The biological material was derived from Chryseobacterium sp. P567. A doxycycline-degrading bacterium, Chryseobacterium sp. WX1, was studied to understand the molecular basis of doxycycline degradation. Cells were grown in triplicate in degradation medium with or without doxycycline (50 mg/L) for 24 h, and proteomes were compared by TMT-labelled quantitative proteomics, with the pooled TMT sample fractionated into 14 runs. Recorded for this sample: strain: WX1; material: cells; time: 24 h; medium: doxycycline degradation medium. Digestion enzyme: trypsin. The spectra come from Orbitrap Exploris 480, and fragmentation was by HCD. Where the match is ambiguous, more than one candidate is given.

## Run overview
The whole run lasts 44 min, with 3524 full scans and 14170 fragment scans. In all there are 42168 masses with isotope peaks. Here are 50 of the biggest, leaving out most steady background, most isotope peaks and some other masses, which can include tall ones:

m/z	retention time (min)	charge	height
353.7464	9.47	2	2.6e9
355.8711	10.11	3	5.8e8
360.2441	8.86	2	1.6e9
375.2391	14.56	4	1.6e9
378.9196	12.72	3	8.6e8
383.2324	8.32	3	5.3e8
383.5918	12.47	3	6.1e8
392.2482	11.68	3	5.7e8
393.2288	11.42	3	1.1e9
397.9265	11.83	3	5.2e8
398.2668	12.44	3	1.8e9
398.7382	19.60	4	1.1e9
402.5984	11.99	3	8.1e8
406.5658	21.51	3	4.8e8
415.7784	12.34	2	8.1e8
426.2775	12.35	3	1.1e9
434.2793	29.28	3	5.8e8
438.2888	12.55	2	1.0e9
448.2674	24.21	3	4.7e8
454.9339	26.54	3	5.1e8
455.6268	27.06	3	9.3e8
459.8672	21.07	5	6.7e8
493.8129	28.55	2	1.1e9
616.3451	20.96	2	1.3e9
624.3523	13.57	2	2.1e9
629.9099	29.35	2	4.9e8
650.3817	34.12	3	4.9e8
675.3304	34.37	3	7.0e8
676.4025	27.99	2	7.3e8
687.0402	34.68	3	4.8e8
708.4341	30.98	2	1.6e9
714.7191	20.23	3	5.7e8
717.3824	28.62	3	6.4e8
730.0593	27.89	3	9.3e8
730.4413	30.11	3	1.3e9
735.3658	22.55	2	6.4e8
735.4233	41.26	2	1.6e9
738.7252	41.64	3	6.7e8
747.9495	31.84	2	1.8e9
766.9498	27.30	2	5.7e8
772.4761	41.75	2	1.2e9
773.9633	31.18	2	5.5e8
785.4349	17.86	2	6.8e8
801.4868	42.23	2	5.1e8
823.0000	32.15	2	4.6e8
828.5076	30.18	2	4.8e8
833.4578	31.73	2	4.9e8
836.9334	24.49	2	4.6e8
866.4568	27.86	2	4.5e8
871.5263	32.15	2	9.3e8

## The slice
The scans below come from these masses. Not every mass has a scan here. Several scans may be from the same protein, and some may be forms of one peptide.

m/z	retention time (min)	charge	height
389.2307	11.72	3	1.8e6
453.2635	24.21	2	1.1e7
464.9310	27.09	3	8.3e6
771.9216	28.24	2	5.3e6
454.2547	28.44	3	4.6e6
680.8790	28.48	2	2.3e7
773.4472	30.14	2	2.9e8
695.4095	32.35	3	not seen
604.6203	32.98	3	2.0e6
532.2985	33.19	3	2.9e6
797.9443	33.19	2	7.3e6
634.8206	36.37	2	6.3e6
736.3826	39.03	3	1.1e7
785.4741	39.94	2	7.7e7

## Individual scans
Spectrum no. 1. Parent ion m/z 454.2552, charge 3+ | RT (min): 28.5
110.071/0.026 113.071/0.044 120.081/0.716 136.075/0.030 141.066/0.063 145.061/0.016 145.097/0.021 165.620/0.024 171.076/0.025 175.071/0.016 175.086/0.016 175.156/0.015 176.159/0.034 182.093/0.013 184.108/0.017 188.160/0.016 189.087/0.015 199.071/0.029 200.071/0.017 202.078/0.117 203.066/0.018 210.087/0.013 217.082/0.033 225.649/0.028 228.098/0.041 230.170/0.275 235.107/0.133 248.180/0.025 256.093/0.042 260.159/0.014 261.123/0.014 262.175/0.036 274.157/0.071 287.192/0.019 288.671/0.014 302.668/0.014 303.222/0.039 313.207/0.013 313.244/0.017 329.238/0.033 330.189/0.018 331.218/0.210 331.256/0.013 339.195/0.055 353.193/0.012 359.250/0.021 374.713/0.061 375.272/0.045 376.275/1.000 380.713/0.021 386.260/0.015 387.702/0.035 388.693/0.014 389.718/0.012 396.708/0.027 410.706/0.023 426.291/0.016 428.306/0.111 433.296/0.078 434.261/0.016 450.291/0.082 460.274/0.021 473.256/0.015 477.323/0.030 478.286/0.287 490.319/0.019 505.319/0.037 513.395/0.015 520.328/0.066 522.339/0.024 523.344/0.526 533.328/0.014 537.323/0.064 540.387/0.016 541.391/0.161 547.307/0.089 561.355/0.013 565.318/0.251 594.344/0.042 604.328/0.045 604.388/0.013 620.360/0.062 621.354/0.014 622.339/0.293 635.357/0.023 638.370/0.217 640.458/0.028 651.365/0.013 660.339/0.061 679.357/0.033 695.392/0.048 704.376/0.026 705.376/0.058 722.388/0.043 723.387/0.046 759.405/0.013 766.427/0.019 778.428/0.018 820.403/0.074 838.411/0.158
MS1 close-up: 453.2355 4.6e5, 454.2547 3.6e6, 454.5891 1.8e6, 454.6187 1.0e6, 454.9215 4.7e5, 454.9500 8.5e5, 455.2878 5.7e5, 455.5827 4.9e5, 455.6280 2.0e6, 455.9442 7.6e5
Peaks accounted for: immonium F at 120.081, internal SG at 145.061, internal TD-CO at 189.087, internal TD-H2O at 199.071, internal TD at 217.082, intact tag at 230.170, internal FS at 235.107, y2^2+ at 262.175, a1 at 303.222, b1 at 331.218, y1-NH3 at 359.250, y1 at 376.275, y5-H2O^2+ at 389.718, a2 at 450.291, b2-H2O at 460.274, b2 at 478.286, y2 at 523.344, a3 at 537.323, b3-H2O at 547.307, b3 at 565.318, a4 at 594.344, b4-H2O at 604.328, y3-H2O at 620.360, b4 at 622.339, y3 at 638.370, a5 at 695.392, b5-H2O at 705.376, y4-NH3 at 722.388, b5 at 723.387, y5-H2O at 778.428, b6-H2O at 820.403, b6 at 838.411
Call: (+229.16)-TFSGTDFK(+229.16)
Confidence: 0.95

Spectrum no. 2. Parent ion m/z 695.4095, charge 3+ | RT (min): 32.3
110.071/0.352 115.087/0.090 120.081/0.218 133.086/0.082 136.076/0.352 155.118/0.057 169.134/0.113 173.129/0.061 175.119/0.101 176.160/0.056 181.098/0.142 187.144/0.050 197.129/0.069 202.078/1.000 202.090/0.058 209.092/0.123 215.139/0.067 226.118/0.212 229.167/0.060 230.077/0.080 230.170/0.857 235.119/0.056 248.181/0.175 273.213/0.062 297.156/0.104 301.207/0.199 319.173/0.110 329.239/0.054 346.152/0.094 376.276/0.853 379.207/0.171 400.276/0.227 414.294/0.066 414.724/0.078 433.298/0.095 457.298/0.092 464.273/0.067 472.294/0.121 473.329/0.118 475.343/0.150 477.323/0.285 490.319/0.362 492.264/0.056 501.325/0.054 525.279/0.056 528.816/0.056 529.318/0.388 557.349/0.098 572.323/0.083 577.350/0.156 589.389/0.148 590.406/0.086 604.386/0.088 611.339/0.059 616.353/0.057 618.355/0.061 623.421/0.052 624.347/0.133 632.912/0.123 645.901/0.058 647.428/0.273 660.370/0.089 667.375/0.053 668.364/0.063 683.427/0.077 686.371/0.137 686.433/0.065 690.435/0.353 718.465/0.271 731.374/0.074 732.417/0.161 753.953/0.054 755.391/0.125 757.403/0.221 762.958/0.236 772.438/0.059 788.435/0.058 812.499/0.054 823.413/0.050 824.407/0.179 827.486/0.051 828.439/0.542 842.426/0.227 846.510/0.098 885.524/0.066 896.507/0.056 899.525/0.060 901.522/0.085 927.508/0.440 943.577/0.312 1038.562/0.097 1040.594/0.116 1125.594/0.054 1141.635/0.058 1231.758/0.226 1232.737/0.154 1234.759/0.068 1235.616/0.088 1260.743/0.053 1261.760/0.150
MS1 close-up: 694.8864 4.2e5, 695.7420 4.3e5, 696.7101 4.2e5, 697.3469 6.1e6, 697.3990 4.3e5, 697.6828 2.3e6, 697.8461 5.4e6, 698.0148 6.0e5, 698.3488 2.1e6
Peaks accounted for: intact tag at 230.170, internal PQA at 297.156, y1 at 376.276, b2 at 457.298, y7^2+ at 472.294, y2 at 477.323, b3 at 572.323, y3 at 590.406, y4 at 647.428, b4 at 686.371, y5 at 718.465, b5 at 757.403, b6 at 828.439, b7 at 927.508, y7 at 943.577, b8 at 1040.594, b9 at 1141.635
Call: (+229.16)-NLDNAAVITPQAGITK(+229.16)
Confidence: 0.99

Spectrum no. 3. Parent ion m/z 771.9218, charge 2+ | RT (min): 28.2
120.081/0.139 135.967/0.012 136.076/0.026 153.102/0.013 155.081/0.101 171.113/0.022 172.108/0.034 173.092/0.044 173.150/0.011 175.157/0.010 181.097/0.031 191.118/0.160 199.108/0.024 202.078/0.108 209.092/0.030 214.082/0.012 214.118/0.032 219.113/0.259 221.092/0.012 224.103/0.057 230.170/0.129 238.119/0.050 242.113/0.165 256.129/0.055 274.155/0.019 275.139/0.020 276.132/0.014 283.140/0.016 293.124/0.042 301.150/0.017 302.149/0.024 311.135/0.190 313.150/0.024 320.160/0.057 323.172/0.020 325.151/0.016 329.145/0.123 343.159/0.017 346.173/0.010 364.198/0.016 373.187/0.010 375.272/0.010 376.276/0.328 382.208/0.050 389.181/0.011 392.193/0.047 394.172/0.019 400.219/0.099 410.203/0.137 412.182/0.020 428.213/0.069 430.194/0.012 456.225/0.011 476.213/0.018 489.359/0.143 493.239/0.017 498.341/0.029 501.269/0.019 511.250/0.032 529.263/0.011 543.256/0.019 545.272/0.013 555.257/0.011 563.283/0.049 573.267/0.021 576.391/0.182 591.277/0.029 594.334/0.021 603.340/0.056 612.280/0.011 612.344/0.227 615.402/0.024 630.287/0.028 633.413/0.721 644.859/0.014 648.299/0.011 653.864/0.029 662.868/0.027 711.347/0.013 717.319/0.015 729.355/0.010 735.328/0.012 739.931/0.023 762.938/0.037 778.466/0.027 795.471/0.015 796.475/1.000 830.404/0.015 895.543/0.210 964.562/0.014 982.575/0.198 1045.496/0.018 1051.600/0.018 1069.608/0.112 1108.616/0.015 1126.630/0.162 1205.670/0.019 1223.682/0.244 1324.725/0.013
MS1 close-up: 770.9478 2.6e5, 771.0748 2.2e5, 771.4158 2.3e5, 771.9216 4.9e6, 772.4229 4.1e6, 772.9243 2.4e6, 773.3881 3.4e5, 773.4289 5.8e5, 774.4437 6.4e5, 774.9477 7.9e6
Peaks accounted for: immonium F at 120.081, immonium Y at 136.076, internal PG at 155.081, internal TP-CO at 171.113, internal AT at 173.092, internal TP-H2O at 181.097, a2 at 191.118, internal TP at 199.108, b2 at 219.113, internal YG at 221.092, internal PGS-H2O at 224.103, intact tag at 230.170, internal TPG-H2O at 238.119, internal PGS at 242.113, internal TPG at 256.129, b3-H2O at 302.149, b3 at 320.160, internal PGSS at 329.145, internal TPGS at 343.159, y1 at 376.276, internal PGSSV at 428.213, b5-H2O at 456.225, y2 at 489.359, b6-H2O at 543.256, y3 at 576.391, internal PGSSVY at 591.277, y10-H2O^2+ at 603.340, y10^2+ at 612.344, y4-H2O at 615.402, b7-H2O at 630.287, y4 at 633.413, b7 at 648.299, y11-H2O^2+ at 653.864, y11^2+ at 662.868, b8-H2O at 729.355, y5-H2O at 778.466, y5 at 796.475, y6 at 895.543, y7-H2O at 964.562, y7 at 982.575, y8-H2O at 1051.600, y8 at 1069.608, y9-H2O at 1108.616, y9 at 1126.630, y10-H2O at 1205.670, y10 at 1223.682, y11 at 1324.725
Call: FATPGSSVYGSIK(+229.16)
Confidence: 0.99

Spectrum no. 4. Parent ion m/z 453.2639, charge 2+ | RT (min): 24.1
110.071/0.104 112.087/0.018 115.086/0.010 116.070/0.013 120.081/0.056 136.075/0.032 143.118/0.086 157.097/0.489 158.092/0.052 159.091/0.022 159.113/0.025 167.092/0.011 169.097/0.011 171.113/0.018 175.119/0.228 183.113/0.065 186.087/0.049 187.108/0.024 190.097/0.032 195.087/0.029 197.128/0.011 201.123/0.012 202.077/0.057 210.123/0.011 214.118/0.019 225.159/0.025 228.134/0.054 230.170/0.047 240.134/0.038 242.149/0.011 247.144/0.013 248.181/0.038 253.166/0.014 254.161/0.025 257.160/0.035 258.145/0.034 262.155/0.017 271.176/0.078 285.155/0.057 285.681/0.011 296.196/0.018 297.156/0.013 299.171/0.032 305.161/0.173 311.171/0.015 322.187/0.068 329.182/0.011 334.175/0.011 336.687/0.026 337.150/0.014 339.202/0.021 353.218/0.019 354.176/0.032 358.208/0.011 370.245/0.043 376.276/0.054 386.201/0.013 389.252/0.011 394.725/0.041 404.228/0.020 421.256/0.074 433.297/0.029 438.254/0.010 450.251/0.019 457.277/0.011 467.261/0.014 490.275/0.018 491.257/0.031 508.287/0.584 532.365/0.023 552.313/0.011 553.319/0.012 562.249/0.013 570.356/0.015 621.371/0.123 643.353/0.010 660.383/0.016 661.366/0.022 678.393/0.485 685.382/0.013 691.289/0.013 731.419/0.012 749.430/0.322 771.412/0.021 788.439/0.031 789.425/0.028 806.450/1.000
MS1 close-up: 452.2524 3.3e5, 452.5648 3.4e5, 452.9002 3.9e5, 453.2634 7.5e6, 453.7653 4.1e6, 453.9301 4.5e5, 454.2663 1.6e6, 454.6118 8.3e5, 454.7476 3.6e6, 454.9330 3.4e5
Peaks accounted for: immonium R-NH3 at 112.087, immonium F at 120.081, internal GI-CO at 143.118, b2 at 157.097, y1-NH3 at 158.092, internal SV-CO at 159.113, internal SV-H2O at 169.097, internal GI at 171.113, y1 at 175.119, internal IS-H2O at 183.113, internal GAG at 186.087, internal SV at 187.108, internal IS at 201.123, b3-H2O at 210.123, b3 at 228.134, internal GIS-H2O at 240.134, internal AGI at 242.149, internal VF at 247.144, a4 at 257.160, internal GIS at 258.145, b4 at 285.155, internal GAGI at 299.171, y2-NH3 at 305.161, y2 at 322.187, internal AGIS at 329.182, internal SVF at 334.175, y8-H2O^2+ at 394.725, y3-NH3 at 404.228, y3 at 421.256, b6-H2O at 467.261, y4-H2O at 490.275, y4-NH3 at 491.257, y4 at 508.287, y5 at 621.371, y6-H2O at 660.383, y6-NH3 at 661.366, y6 at 678.393, y7 at 749.430, y8-H2O at 788.439, y8-NH3 at 789.425, y8 at 806.450
Call: VGAGISVFR
Confidence: 0.80
Alternative assignments: VGAGLSVFR [0.15]

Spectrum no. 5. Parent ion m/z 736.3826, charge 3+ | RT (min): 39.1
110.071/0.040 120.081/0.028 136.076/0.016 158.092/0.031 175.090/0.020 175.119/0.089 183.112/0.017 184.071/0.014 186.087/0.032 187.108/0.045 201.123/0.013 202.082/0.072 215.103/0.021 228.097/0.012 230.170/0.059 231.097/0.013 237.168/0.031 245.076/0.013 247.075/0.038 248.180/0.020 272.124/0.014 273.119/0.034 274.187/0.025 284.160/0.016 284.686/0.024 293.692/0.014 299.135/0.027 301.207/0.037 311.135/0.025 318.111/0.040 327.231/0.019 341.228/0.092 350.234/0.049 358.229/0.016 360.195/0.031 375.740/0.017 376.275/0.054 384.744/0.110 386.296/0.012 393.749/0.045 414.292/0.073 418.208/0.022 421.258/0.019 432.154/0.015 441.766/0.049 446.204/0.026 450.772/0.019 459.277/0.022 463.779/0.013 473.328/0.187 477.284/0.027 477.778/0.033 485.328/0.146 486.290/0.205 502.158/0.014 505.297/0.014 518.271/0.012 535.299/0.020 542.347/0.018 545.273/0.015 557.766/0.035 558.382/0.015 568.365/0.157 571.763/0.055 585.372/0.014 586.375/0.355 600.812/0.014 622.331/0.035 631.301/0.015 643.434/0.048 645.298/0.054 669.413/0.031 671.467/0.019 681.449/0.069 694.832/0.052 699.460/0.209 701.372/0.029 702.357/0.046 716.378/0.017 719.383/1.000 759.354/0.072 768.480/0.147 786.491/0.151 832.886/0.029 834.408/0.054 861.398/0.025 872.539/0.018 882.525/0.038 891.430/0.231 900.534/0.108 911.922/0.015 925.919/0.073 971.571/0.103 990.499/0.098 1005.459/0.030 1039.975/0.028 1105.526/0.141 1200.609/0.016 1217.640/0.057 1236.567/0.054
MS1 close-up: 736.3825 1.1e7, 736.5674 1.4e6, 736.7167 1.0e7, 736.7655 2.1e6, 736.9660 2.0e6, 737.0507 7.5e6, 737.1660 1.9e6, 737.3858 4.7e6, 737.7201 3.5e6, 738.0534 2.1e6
Peaks accounted for: immonium F at 120.081, y1-NH3 at 158.092, y1 at 175.119, internal LS-H2O at 183.112, internal SN-H2O at 184.071, internal NA at 186.087, internal DV-CO at 187.108, internal LS at 201.123, internal SN at 202.082, internal DV at 215.103, intact tag at 230.170, internal MD at 247.075, internal DVG at 272.124, internal SNA at 273.119, y2 at 274.187, internal PSN at 299.135, b1 at 301.207, internal AMD at 318.111, y6^2+ at 360.195, a2 at 386.296, b2 at 414.292, y3 at 421.258, internal NAMD at 432.154, internal PSNF at 446.204, b3 at 485.328, y4-NH3 at 518.271, y4 at 535.299, internal PSNFV at 545.273, a4 at 558.382, b4-H2O at 568.365, b4 at 586.375, y5 at 622.331, y12-H2O^2+ at 645.298, a5 at 671.467, b5-H2O at 681.449, b5 at 699.460, y6-H2O at 701.372, y6-NH3 at 702.357, y6 at 719.383, b6-H2O at 768.480, b6 at 786.491, y7 at 834.408, a7 at 872.539, b7-H2O at 882.525, y8 at 891.430, b7 at 900.534, b8 at 971.571, y9 at 990.499, y10 at 1105.526, b10-NH3 at 1200.609, b10 at 1217.640, y11 at 1236.567
Call: (+229.16)-AIATLSNAMDVGDPSNFVR
Confidence: 0.99

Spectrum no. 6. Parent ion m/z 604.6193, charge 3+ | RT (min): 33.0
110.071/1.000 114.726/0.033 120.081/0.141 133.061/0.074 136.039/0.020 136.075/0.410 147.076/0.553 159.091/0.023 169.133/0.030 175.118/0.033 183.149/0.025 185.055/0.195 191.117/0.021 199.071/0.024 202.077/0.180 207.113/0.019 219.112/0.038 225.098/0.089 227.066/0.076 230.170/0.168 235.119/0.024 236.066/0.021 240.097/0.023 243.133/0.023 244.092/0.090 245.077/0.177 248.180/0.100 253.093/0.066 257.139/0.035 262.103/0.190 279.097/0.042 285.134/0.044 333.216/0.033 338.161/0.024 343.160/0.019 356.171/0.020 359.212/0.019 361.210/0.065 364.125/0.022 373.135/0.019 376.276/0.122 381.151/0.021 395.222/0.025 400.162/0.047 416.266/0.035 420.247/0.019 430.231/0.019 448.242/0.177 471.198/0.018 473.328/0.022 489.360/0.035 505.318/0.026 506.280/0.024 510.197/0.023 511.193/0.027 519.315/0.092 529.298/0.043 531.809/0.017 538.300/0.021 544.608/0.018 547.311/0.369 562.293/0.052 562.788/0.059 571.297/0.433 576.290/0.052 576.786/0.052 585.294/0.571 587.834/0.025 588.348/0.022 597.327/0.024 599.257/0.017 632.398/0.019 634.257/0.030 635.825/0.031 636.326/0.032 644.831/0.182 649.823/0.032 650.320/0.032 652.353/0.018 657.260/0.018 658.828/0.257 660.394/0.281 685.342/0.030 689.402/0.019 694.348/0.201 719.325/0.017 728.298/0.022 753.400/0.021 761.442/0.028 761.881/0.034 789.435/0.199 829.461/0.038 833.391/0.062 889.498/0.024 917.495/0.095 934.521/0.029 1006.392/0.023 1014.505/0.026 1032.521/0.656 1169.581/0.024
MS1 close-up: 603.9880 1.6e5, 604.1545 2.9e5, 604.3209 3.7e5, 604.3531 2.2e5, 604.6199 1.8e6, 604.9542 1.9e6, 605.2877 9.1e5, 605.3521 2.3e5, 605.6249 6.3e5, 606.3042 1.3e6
Peaks accounted for: immonium H at 110.071, immonium F at 120.081, immonium Y at 136.075, y1 at 147.076, internal FA-CO at 191.117, internal FA at 219.112, internal DH-CO at 225.098, intact tag at 230.170, internal LE at 243.133, y2-H2O at 244.092, y2-NH3 at 245.077, internal DH at 253.093, internal HF-CO at 257.139, y2 at 262.103, internal YD at 279.097, internal HF at 285.134, a1 at 333.216, internal HFA at 356.171, b1 at 361.210, internal EQD at 373.135, internal QDH at 381.151, internal DHF at 400.162, a2 at 420.247, b2-H2O at 430.231, b2 at 448.242, internal DHFA at 471.198, internal EQDH at 510.197, a3 at 519.315, b3-H2O at 529.298, b3 at 547.311, b8-H2O^2+ at 576.290, b8-NH3^2+ at 576.786, b8^2+ at 585.294, a4 at 632.398, b9-H2O^2+ at 649.823, b9-NH3^2+ at 650.320, b9^2+ at 658.828, b4 at 660.394, b10-H2O^2+ at 685.342, b10^2+ at 694.348, a5 at 761.442, b5 at 789.435, b12^2+ at 833.391, a6 at 889.498, b6 at 917.495, y8-NH3 at 1006.392, b7-H2O at 1014.505, b7 at 1032.521, b8 at 1169.581
Call: (+229.16)-MSVLEQDHFAYDQ
Confidence: 0.99

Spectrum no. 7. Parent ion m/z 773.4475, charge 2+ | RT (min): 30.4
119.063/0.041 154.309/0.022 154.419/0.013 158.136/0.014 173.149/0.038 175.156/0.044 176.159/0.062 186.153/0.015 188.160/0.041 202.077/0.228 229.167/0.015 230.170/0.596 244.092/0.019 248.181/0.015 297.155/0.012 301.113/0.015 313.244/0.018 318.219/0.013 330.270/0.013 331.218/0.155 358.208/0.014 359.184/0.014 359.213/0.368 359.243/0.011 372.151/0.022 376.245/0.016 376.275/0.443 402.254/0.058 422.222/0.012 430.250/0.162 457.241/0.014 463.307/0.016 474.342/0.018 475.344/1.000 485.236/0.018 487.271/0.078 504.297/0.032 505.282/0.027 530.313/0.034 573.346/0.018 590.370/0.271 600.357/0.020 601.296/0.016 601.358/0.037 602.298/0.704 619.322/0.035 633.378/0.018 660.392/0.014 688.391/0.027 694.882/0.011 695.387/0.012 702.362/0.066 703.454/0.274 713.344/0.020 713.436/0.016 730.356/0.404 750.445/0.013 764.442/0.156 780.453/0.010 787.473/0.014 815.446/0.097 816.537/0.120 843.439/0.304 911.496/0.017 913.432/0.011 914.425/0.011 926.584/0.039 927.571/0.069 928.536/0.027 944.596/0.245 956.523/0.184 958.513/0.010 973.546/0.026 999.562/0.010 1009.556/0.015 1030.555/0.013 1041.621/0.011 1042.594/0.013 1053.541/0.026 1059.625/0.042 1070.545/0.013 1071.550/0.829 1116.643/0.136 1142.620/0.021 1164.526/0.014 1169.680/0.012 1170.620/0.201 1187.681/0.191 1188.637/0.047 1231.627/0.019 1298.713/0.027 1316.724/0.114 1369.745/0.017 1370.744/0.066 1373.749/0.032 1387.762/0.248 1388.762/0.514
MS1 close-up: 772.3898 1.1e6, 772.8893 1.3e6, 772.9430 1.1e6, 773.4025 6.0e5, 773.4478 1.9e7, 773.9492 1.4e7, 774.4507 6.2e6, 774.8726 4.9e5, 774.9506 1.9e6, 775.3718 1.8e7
Peaks accounted for: intact tag at 230.170, internal DQ at 244.092, internal GDQ at 301.113, a1 at 331.218, b1 at 359.213, internal AGDQ at 372.151, y1 at 376.275, a2 at 402.254, b2 at 430.250, y2 at 475.344, b3 at 487.271, y7^2+ at 530.313, y3-NH3 at 573.346, y3 at 590.370, b4 at 602.298, a5 at 702.362, y4 at 703.454, b5 at 730.356, prec-H2O^2+ at 764.442, a6 at 815.446, y5 at 816.537, b6 at 843.439, y6-H2O at 926.584, y6-NH3 at 927.571, y6 at 944.596, b7 at 956.523, y7-H2O at 1041.621, y7-NH3 at 1042.594, b8-H2O at 1053.541, y7 at 1059.625, b8 at 1071.550, y8 at 1116.643, a9 at 1142.620, y9-H2O at 1169.680, b9 at 1170.620, y9 at 1187.681
Call: (+229.16)-EAGDQILDVK(+229.16)
Confidence: 0.99

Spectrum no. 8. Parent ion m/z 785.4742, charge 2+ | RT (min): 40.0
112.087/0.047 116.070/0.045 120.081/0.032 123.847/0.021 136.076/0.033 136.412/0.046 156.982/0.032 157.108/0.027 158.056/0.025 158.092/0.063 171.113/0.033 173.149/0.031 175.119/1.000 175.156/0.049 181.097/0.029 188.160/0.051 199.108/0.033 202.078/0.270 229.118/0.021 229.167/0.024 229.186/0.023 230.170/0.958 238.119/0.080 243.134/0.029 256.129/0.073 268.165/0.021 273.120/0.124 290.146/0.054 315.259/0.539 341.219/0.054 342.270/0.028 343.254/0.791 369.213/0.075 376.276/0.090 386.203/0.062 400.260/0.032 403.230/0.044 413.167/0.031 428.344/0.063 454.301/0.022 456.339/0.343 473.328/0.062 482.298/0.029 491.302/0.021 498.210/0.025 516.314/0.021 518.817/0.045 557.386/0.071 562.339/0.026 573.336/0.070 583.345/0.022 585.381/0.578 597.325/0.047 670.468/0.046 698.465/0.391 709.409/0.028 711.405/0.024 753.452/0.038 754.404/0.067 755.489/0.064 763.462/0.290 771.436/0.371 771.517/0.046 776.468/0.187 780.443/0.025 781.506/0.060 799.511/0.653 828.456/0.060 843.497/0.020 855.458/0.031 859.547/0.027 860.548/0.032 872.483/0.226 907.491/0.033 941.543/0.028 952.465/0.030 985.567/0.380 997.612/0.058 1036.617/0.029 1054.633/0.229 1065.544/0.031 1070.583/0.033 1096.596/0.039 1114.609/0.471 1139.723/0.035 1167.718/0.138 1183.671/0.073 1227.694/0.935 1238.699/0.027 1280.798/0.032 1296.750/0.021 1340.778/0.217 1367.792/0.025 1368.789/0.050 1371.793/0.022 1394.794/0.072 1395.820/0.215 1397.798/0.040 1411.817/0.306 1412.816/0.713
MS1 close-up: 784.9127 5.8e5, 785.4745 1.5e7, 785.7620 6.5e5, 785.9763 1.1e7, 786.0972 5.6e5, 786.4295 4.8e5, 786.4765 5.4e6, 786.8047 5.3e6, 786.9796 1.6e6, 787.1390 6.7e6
Peaks accounted for: immonium R-NH3 at 112.087, y1-H2O at 157.108, y1-NH3 at 158.092, internal GI at 171.113, y1 at 175.119, internal TP-H2O at 181.097, internal TP at 199.108, internal ID at 229.118, intact tag at 230.170, internal PTG-H2O at 238.119, internal IE at 243.134, internal PTG at 256.129, y2-NH3 at 273.120, y2 at 290.146, a1 at 315.259, b1 at 343.254, internal PTGI at 369.213, y3-NH3 at 386.203, y3 at 403.230, a2 at 428.344, b2 at 456.339, internal PTGII at 482.298, y4 at 516.314, a3 at 557.386, y5 at 573.336, b3 at 585.381, internal PTGIID at 597.325, a4 at 670.468, b4 at 698.465, y7-NH3 at 754.404, y7 at 771.436, a5 at 771.517, prec-H2O^2+ at 776.468, b5-H2O at 781.506, b5 at 799.511, y8-NH3 at 855.458, y8 at 872.483, y9 at 985.567, b7 at 997.612, b8-H2O at 1036.617, b8 at 1054.633, y10-H2O at 1096.596, y10 at 1114.609, a9 at 1139.723, b9 at 1167.718, y11 at 1227.694, b10 at 1280.798, b11 at 1395.820
Call: (+229.16)-IIELTPTGIIDR
Confidence: 0.99

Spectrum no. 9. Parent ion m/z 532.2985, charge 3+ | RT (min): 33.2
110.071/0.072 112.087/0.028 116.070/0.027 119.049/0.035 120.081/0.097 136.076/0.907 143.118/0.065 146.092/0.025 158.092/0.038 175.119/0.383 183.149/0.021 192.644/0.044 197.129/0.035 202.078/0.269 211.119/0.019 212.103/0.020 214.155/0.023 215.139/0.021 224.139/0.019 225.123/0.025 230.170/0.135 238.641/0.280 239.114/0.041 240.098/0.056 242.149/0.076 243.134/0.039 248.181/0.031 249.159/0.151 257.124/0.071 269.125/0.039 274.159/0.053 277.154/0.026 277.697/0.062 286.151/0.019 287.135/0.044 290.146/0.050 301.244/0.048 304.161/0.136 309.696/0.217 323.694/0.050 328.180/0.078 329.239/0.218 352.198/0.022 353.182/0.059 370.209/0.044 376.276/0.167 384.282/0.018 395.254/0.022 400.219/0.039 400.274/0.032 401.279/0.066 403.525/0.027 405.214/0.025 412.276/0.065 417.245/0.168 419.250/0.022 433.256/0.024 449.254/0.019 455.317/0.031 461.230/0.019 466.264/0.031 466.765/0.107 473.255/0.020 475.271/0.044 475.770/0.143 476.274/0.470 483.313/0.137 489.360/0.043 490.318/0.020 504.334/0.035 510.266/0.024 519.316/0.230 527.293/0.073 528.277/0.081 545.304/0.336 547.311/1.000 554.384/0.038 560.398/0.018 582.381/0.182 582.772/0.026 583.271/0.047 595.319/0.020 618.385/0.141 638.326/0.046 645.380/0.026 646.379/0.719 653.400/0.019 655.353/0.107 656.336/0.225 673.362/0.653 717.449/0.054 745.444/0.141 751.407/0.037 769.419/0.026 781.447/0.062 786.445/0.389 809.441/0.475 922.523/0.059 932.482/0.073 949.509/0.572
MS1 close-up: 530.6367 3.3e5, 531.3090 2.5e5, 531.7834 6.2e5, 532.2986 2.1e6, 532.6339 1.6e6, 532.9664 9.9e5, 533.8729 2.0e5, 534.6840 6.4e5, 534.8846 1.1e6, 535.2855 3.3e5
Peaks accounted for: immonium R-NH3 at 112.087, immonium Y at 136.076, y1-NH3 at 158.092, y1 at 175.119, internal IQ-CO at 214.155, internal LE-CO at 215.139, internal LE-H2O at 225.123, intact tag at 230.170, internal IQ at 242.149, internal LE at 243.134, internal YI-CO at 249.159, internal QQ at 257.124, internal YI at 277.154, y2-H2O at 286.151, y2-NH3 at 287.135, a1 at 301.244, y2 at 304.161, y5-H2O^2+ at 328.180, b1 at 329.239, internal IQQ at 370.209, y3-NH3 at 400.219, internal YIQ at 405.214, b2-CH4SO at 412.276, y3 at 417.245, b2 at 476.274, b3-CH4SO at 483.313, a3 at 519.316, y4-H2O at 527.293, y4-NH3 at 528.277, y4 at 545.304, b3 at 547.311, b4-CH4SO at 582.381, a4 at 618.385, b4 at 646.379, y5-H2O at 655.353, y5-NH3 at 656.336, y5 at 673.362, b5-CH4SO at 745.444, y6-NH3 at 769.419, a5 at 781.447, y6 at 786.445, b5 at 809.441, b6 at 922.523, y7-NH3 at 932.482, y7 at 949.509
Call: (+229.16)-VM(+15.99)AVYIQQLER
Confidence: 0.99

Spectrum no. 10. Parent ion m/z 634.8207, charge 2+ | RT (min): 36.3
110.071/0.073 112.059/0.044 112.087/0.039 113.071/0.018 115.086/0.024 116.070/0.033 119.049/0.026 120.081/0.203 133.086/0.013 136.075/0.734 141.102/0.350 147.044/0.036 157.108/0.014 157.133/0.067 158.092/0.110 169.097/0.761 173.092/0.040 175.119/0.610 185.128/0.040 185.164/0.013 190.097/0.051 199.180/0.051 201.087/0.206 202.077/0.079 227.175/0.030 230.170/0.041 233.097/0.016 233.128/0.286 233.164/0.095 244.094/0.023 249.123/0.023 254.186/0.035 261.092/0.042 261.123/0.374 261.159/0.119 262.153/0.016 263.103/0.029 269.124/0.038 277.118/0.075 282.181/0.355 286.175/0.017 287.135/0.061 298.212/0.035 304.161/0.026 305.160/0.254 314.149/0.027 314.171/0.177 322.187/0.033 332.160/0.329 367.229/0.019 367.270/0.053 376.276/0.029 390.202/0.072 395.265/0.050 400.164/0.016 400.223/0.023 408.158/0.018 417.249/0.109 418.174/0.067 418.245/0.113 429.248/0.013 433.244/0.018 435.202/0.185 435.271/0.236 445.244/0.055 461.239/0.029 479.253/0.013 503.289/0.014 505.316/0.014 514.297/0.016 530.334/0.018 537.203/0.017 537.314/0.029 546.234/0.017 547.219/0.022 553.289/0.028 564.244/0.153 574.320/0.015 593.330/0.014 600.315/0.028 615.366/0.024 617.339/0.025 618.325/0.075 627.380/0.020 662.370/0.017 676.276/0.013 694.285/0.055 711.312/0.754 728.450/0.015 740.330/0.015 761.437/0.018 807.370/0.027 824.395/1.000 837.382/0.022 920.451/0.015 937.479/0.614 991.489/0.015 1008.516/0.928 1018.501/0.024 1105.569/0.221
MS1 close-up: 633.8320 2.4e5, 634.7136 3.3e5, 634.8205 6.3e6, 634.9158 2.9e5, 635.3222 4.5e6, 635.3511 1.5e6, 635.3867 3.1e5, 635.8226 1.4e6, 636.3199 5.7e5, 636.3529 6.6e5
Peaks accounted for: immonium R-NH3 at 112.087, immonium F at 120.081, immonium Y at 136.075, internal PA-CO at 141.102, y1-H2O at 157.108, internal AI-CO at 157.133, y1-NH3 at 158.092, internal PA at 169.097, y1 at 175.119, internal AI at 185.128, internal II-CO at 199.180, internal II at 227.175, internal EM-CO at 233.097, a2 at 233.128, internal IF-CO at 233.164, internal FE-CO at 249.123, internal EM at 261.092, b2 at 261.123, internal IF at 261.159, internal FE at 277.118, internal PAI at 282.181, y2-NH3 at 287.135, internal AII at 298.212, y2 at 304.161, b3-H2O at 314.149, b3 at 332.160, internal IFE at 390.202, internal PAII at 395.265, internal FEM at 408.158, a4 at 417.249, y3-NH3 at 418.174, y3 at 435.202, b4 at 445.244, internal IIFE at 503.289, internal FEME at 537.203, y4-H2O at 546.234, y4-NH3 at 547.219, y9^2+ at 553.289, y4 at 564.244, y5-NH3 at 694.285, y5 at 711.312, y6-NH3 at 807.370, y6 at 824.395, y7-NH3 at 920.451, y7 at 937.479, y8-NH3 at 991.489, y8 at 1008.516, y9 at 1105.569
Call: YPAIIFEMER
Confidence: 0.99

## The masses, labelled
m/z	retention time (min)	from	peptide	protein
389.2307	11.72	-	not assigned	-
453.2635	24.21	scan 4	VGAGISVFR (I or L uncertain)	Type IX secretion system membrane protein PorP/SprF (A0A411DPK8)
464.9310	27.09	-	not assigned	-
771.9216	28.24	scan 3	FATPGSSVYGSIK(+229.16)	SDR family oxidoreductase (A0AAD0YUJ0)
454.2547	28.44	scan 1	(+229.16)-TFSGTDFK(+229.16)	Peptide chain release factor H (A0A411DP38)
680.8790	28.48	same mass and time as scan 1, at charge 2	(+229.16)-TFSGTDFK(+229.16)	Peptide chain release factor H (A0A411DP38)
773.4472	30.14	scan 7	(+229.16)-EAGDQILDVK(+229.16)	Probable ATP-binding protein YbiT (A0AAD1DX06)
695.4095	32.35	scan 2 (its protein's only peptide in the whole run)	(+229.16)-NLDNAAVITPQAGITK(+229.16)	Gliding motility-associated C-terminal domain-containing protein (A0A411DRC3) (rests on one peptide)
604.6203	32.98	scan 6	(+229.16)-MSVLEQDHFAYDQ	Probable ATP-binding protein YbiT (A0AAD1DX06)
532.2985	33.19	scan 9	(+229.16)-VM(+15.99)AVYIQQLER	Peptide chain release factor H (A0A411DP38)
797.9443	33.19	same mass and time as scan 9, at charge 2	(+229.16)-VM(+15.99)AVYIQQLER	Peptide chain release factor H (A0A411DP38)
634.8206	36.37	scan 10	YPAIIFEMER	Probable ATP-binding protein YbiT (A0AAD1DX06)
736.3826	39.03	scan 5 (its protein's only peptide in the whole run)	(+229.16)-AIATLSNAMDVGDPSNFVR	Threonine synthase (A0AAD0YW29) (rests on one peptide)
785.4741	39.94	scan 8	(+229.16)-IIELTPTGIIDR	Probable ATP-binding protein YbiT (A0AAD1DX06)

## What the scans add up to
- Scans 1 and 9: 2 peptides of Peptide chain release factor H (EU348_13450, A0A411DP38, Chryseobacterium indologenes). These scans cover residues 168-178 and 198-205 of its 232 residues.
- Scans 6, 7, 8 and 10: 4 peptides of Probable ATP-binding protein YbiT (EG352_17465, A0AAD1DX06, Chryseobacterium indologenes). These scans cover residues 66-78, 304-323 and 507-518 of its 540 residues.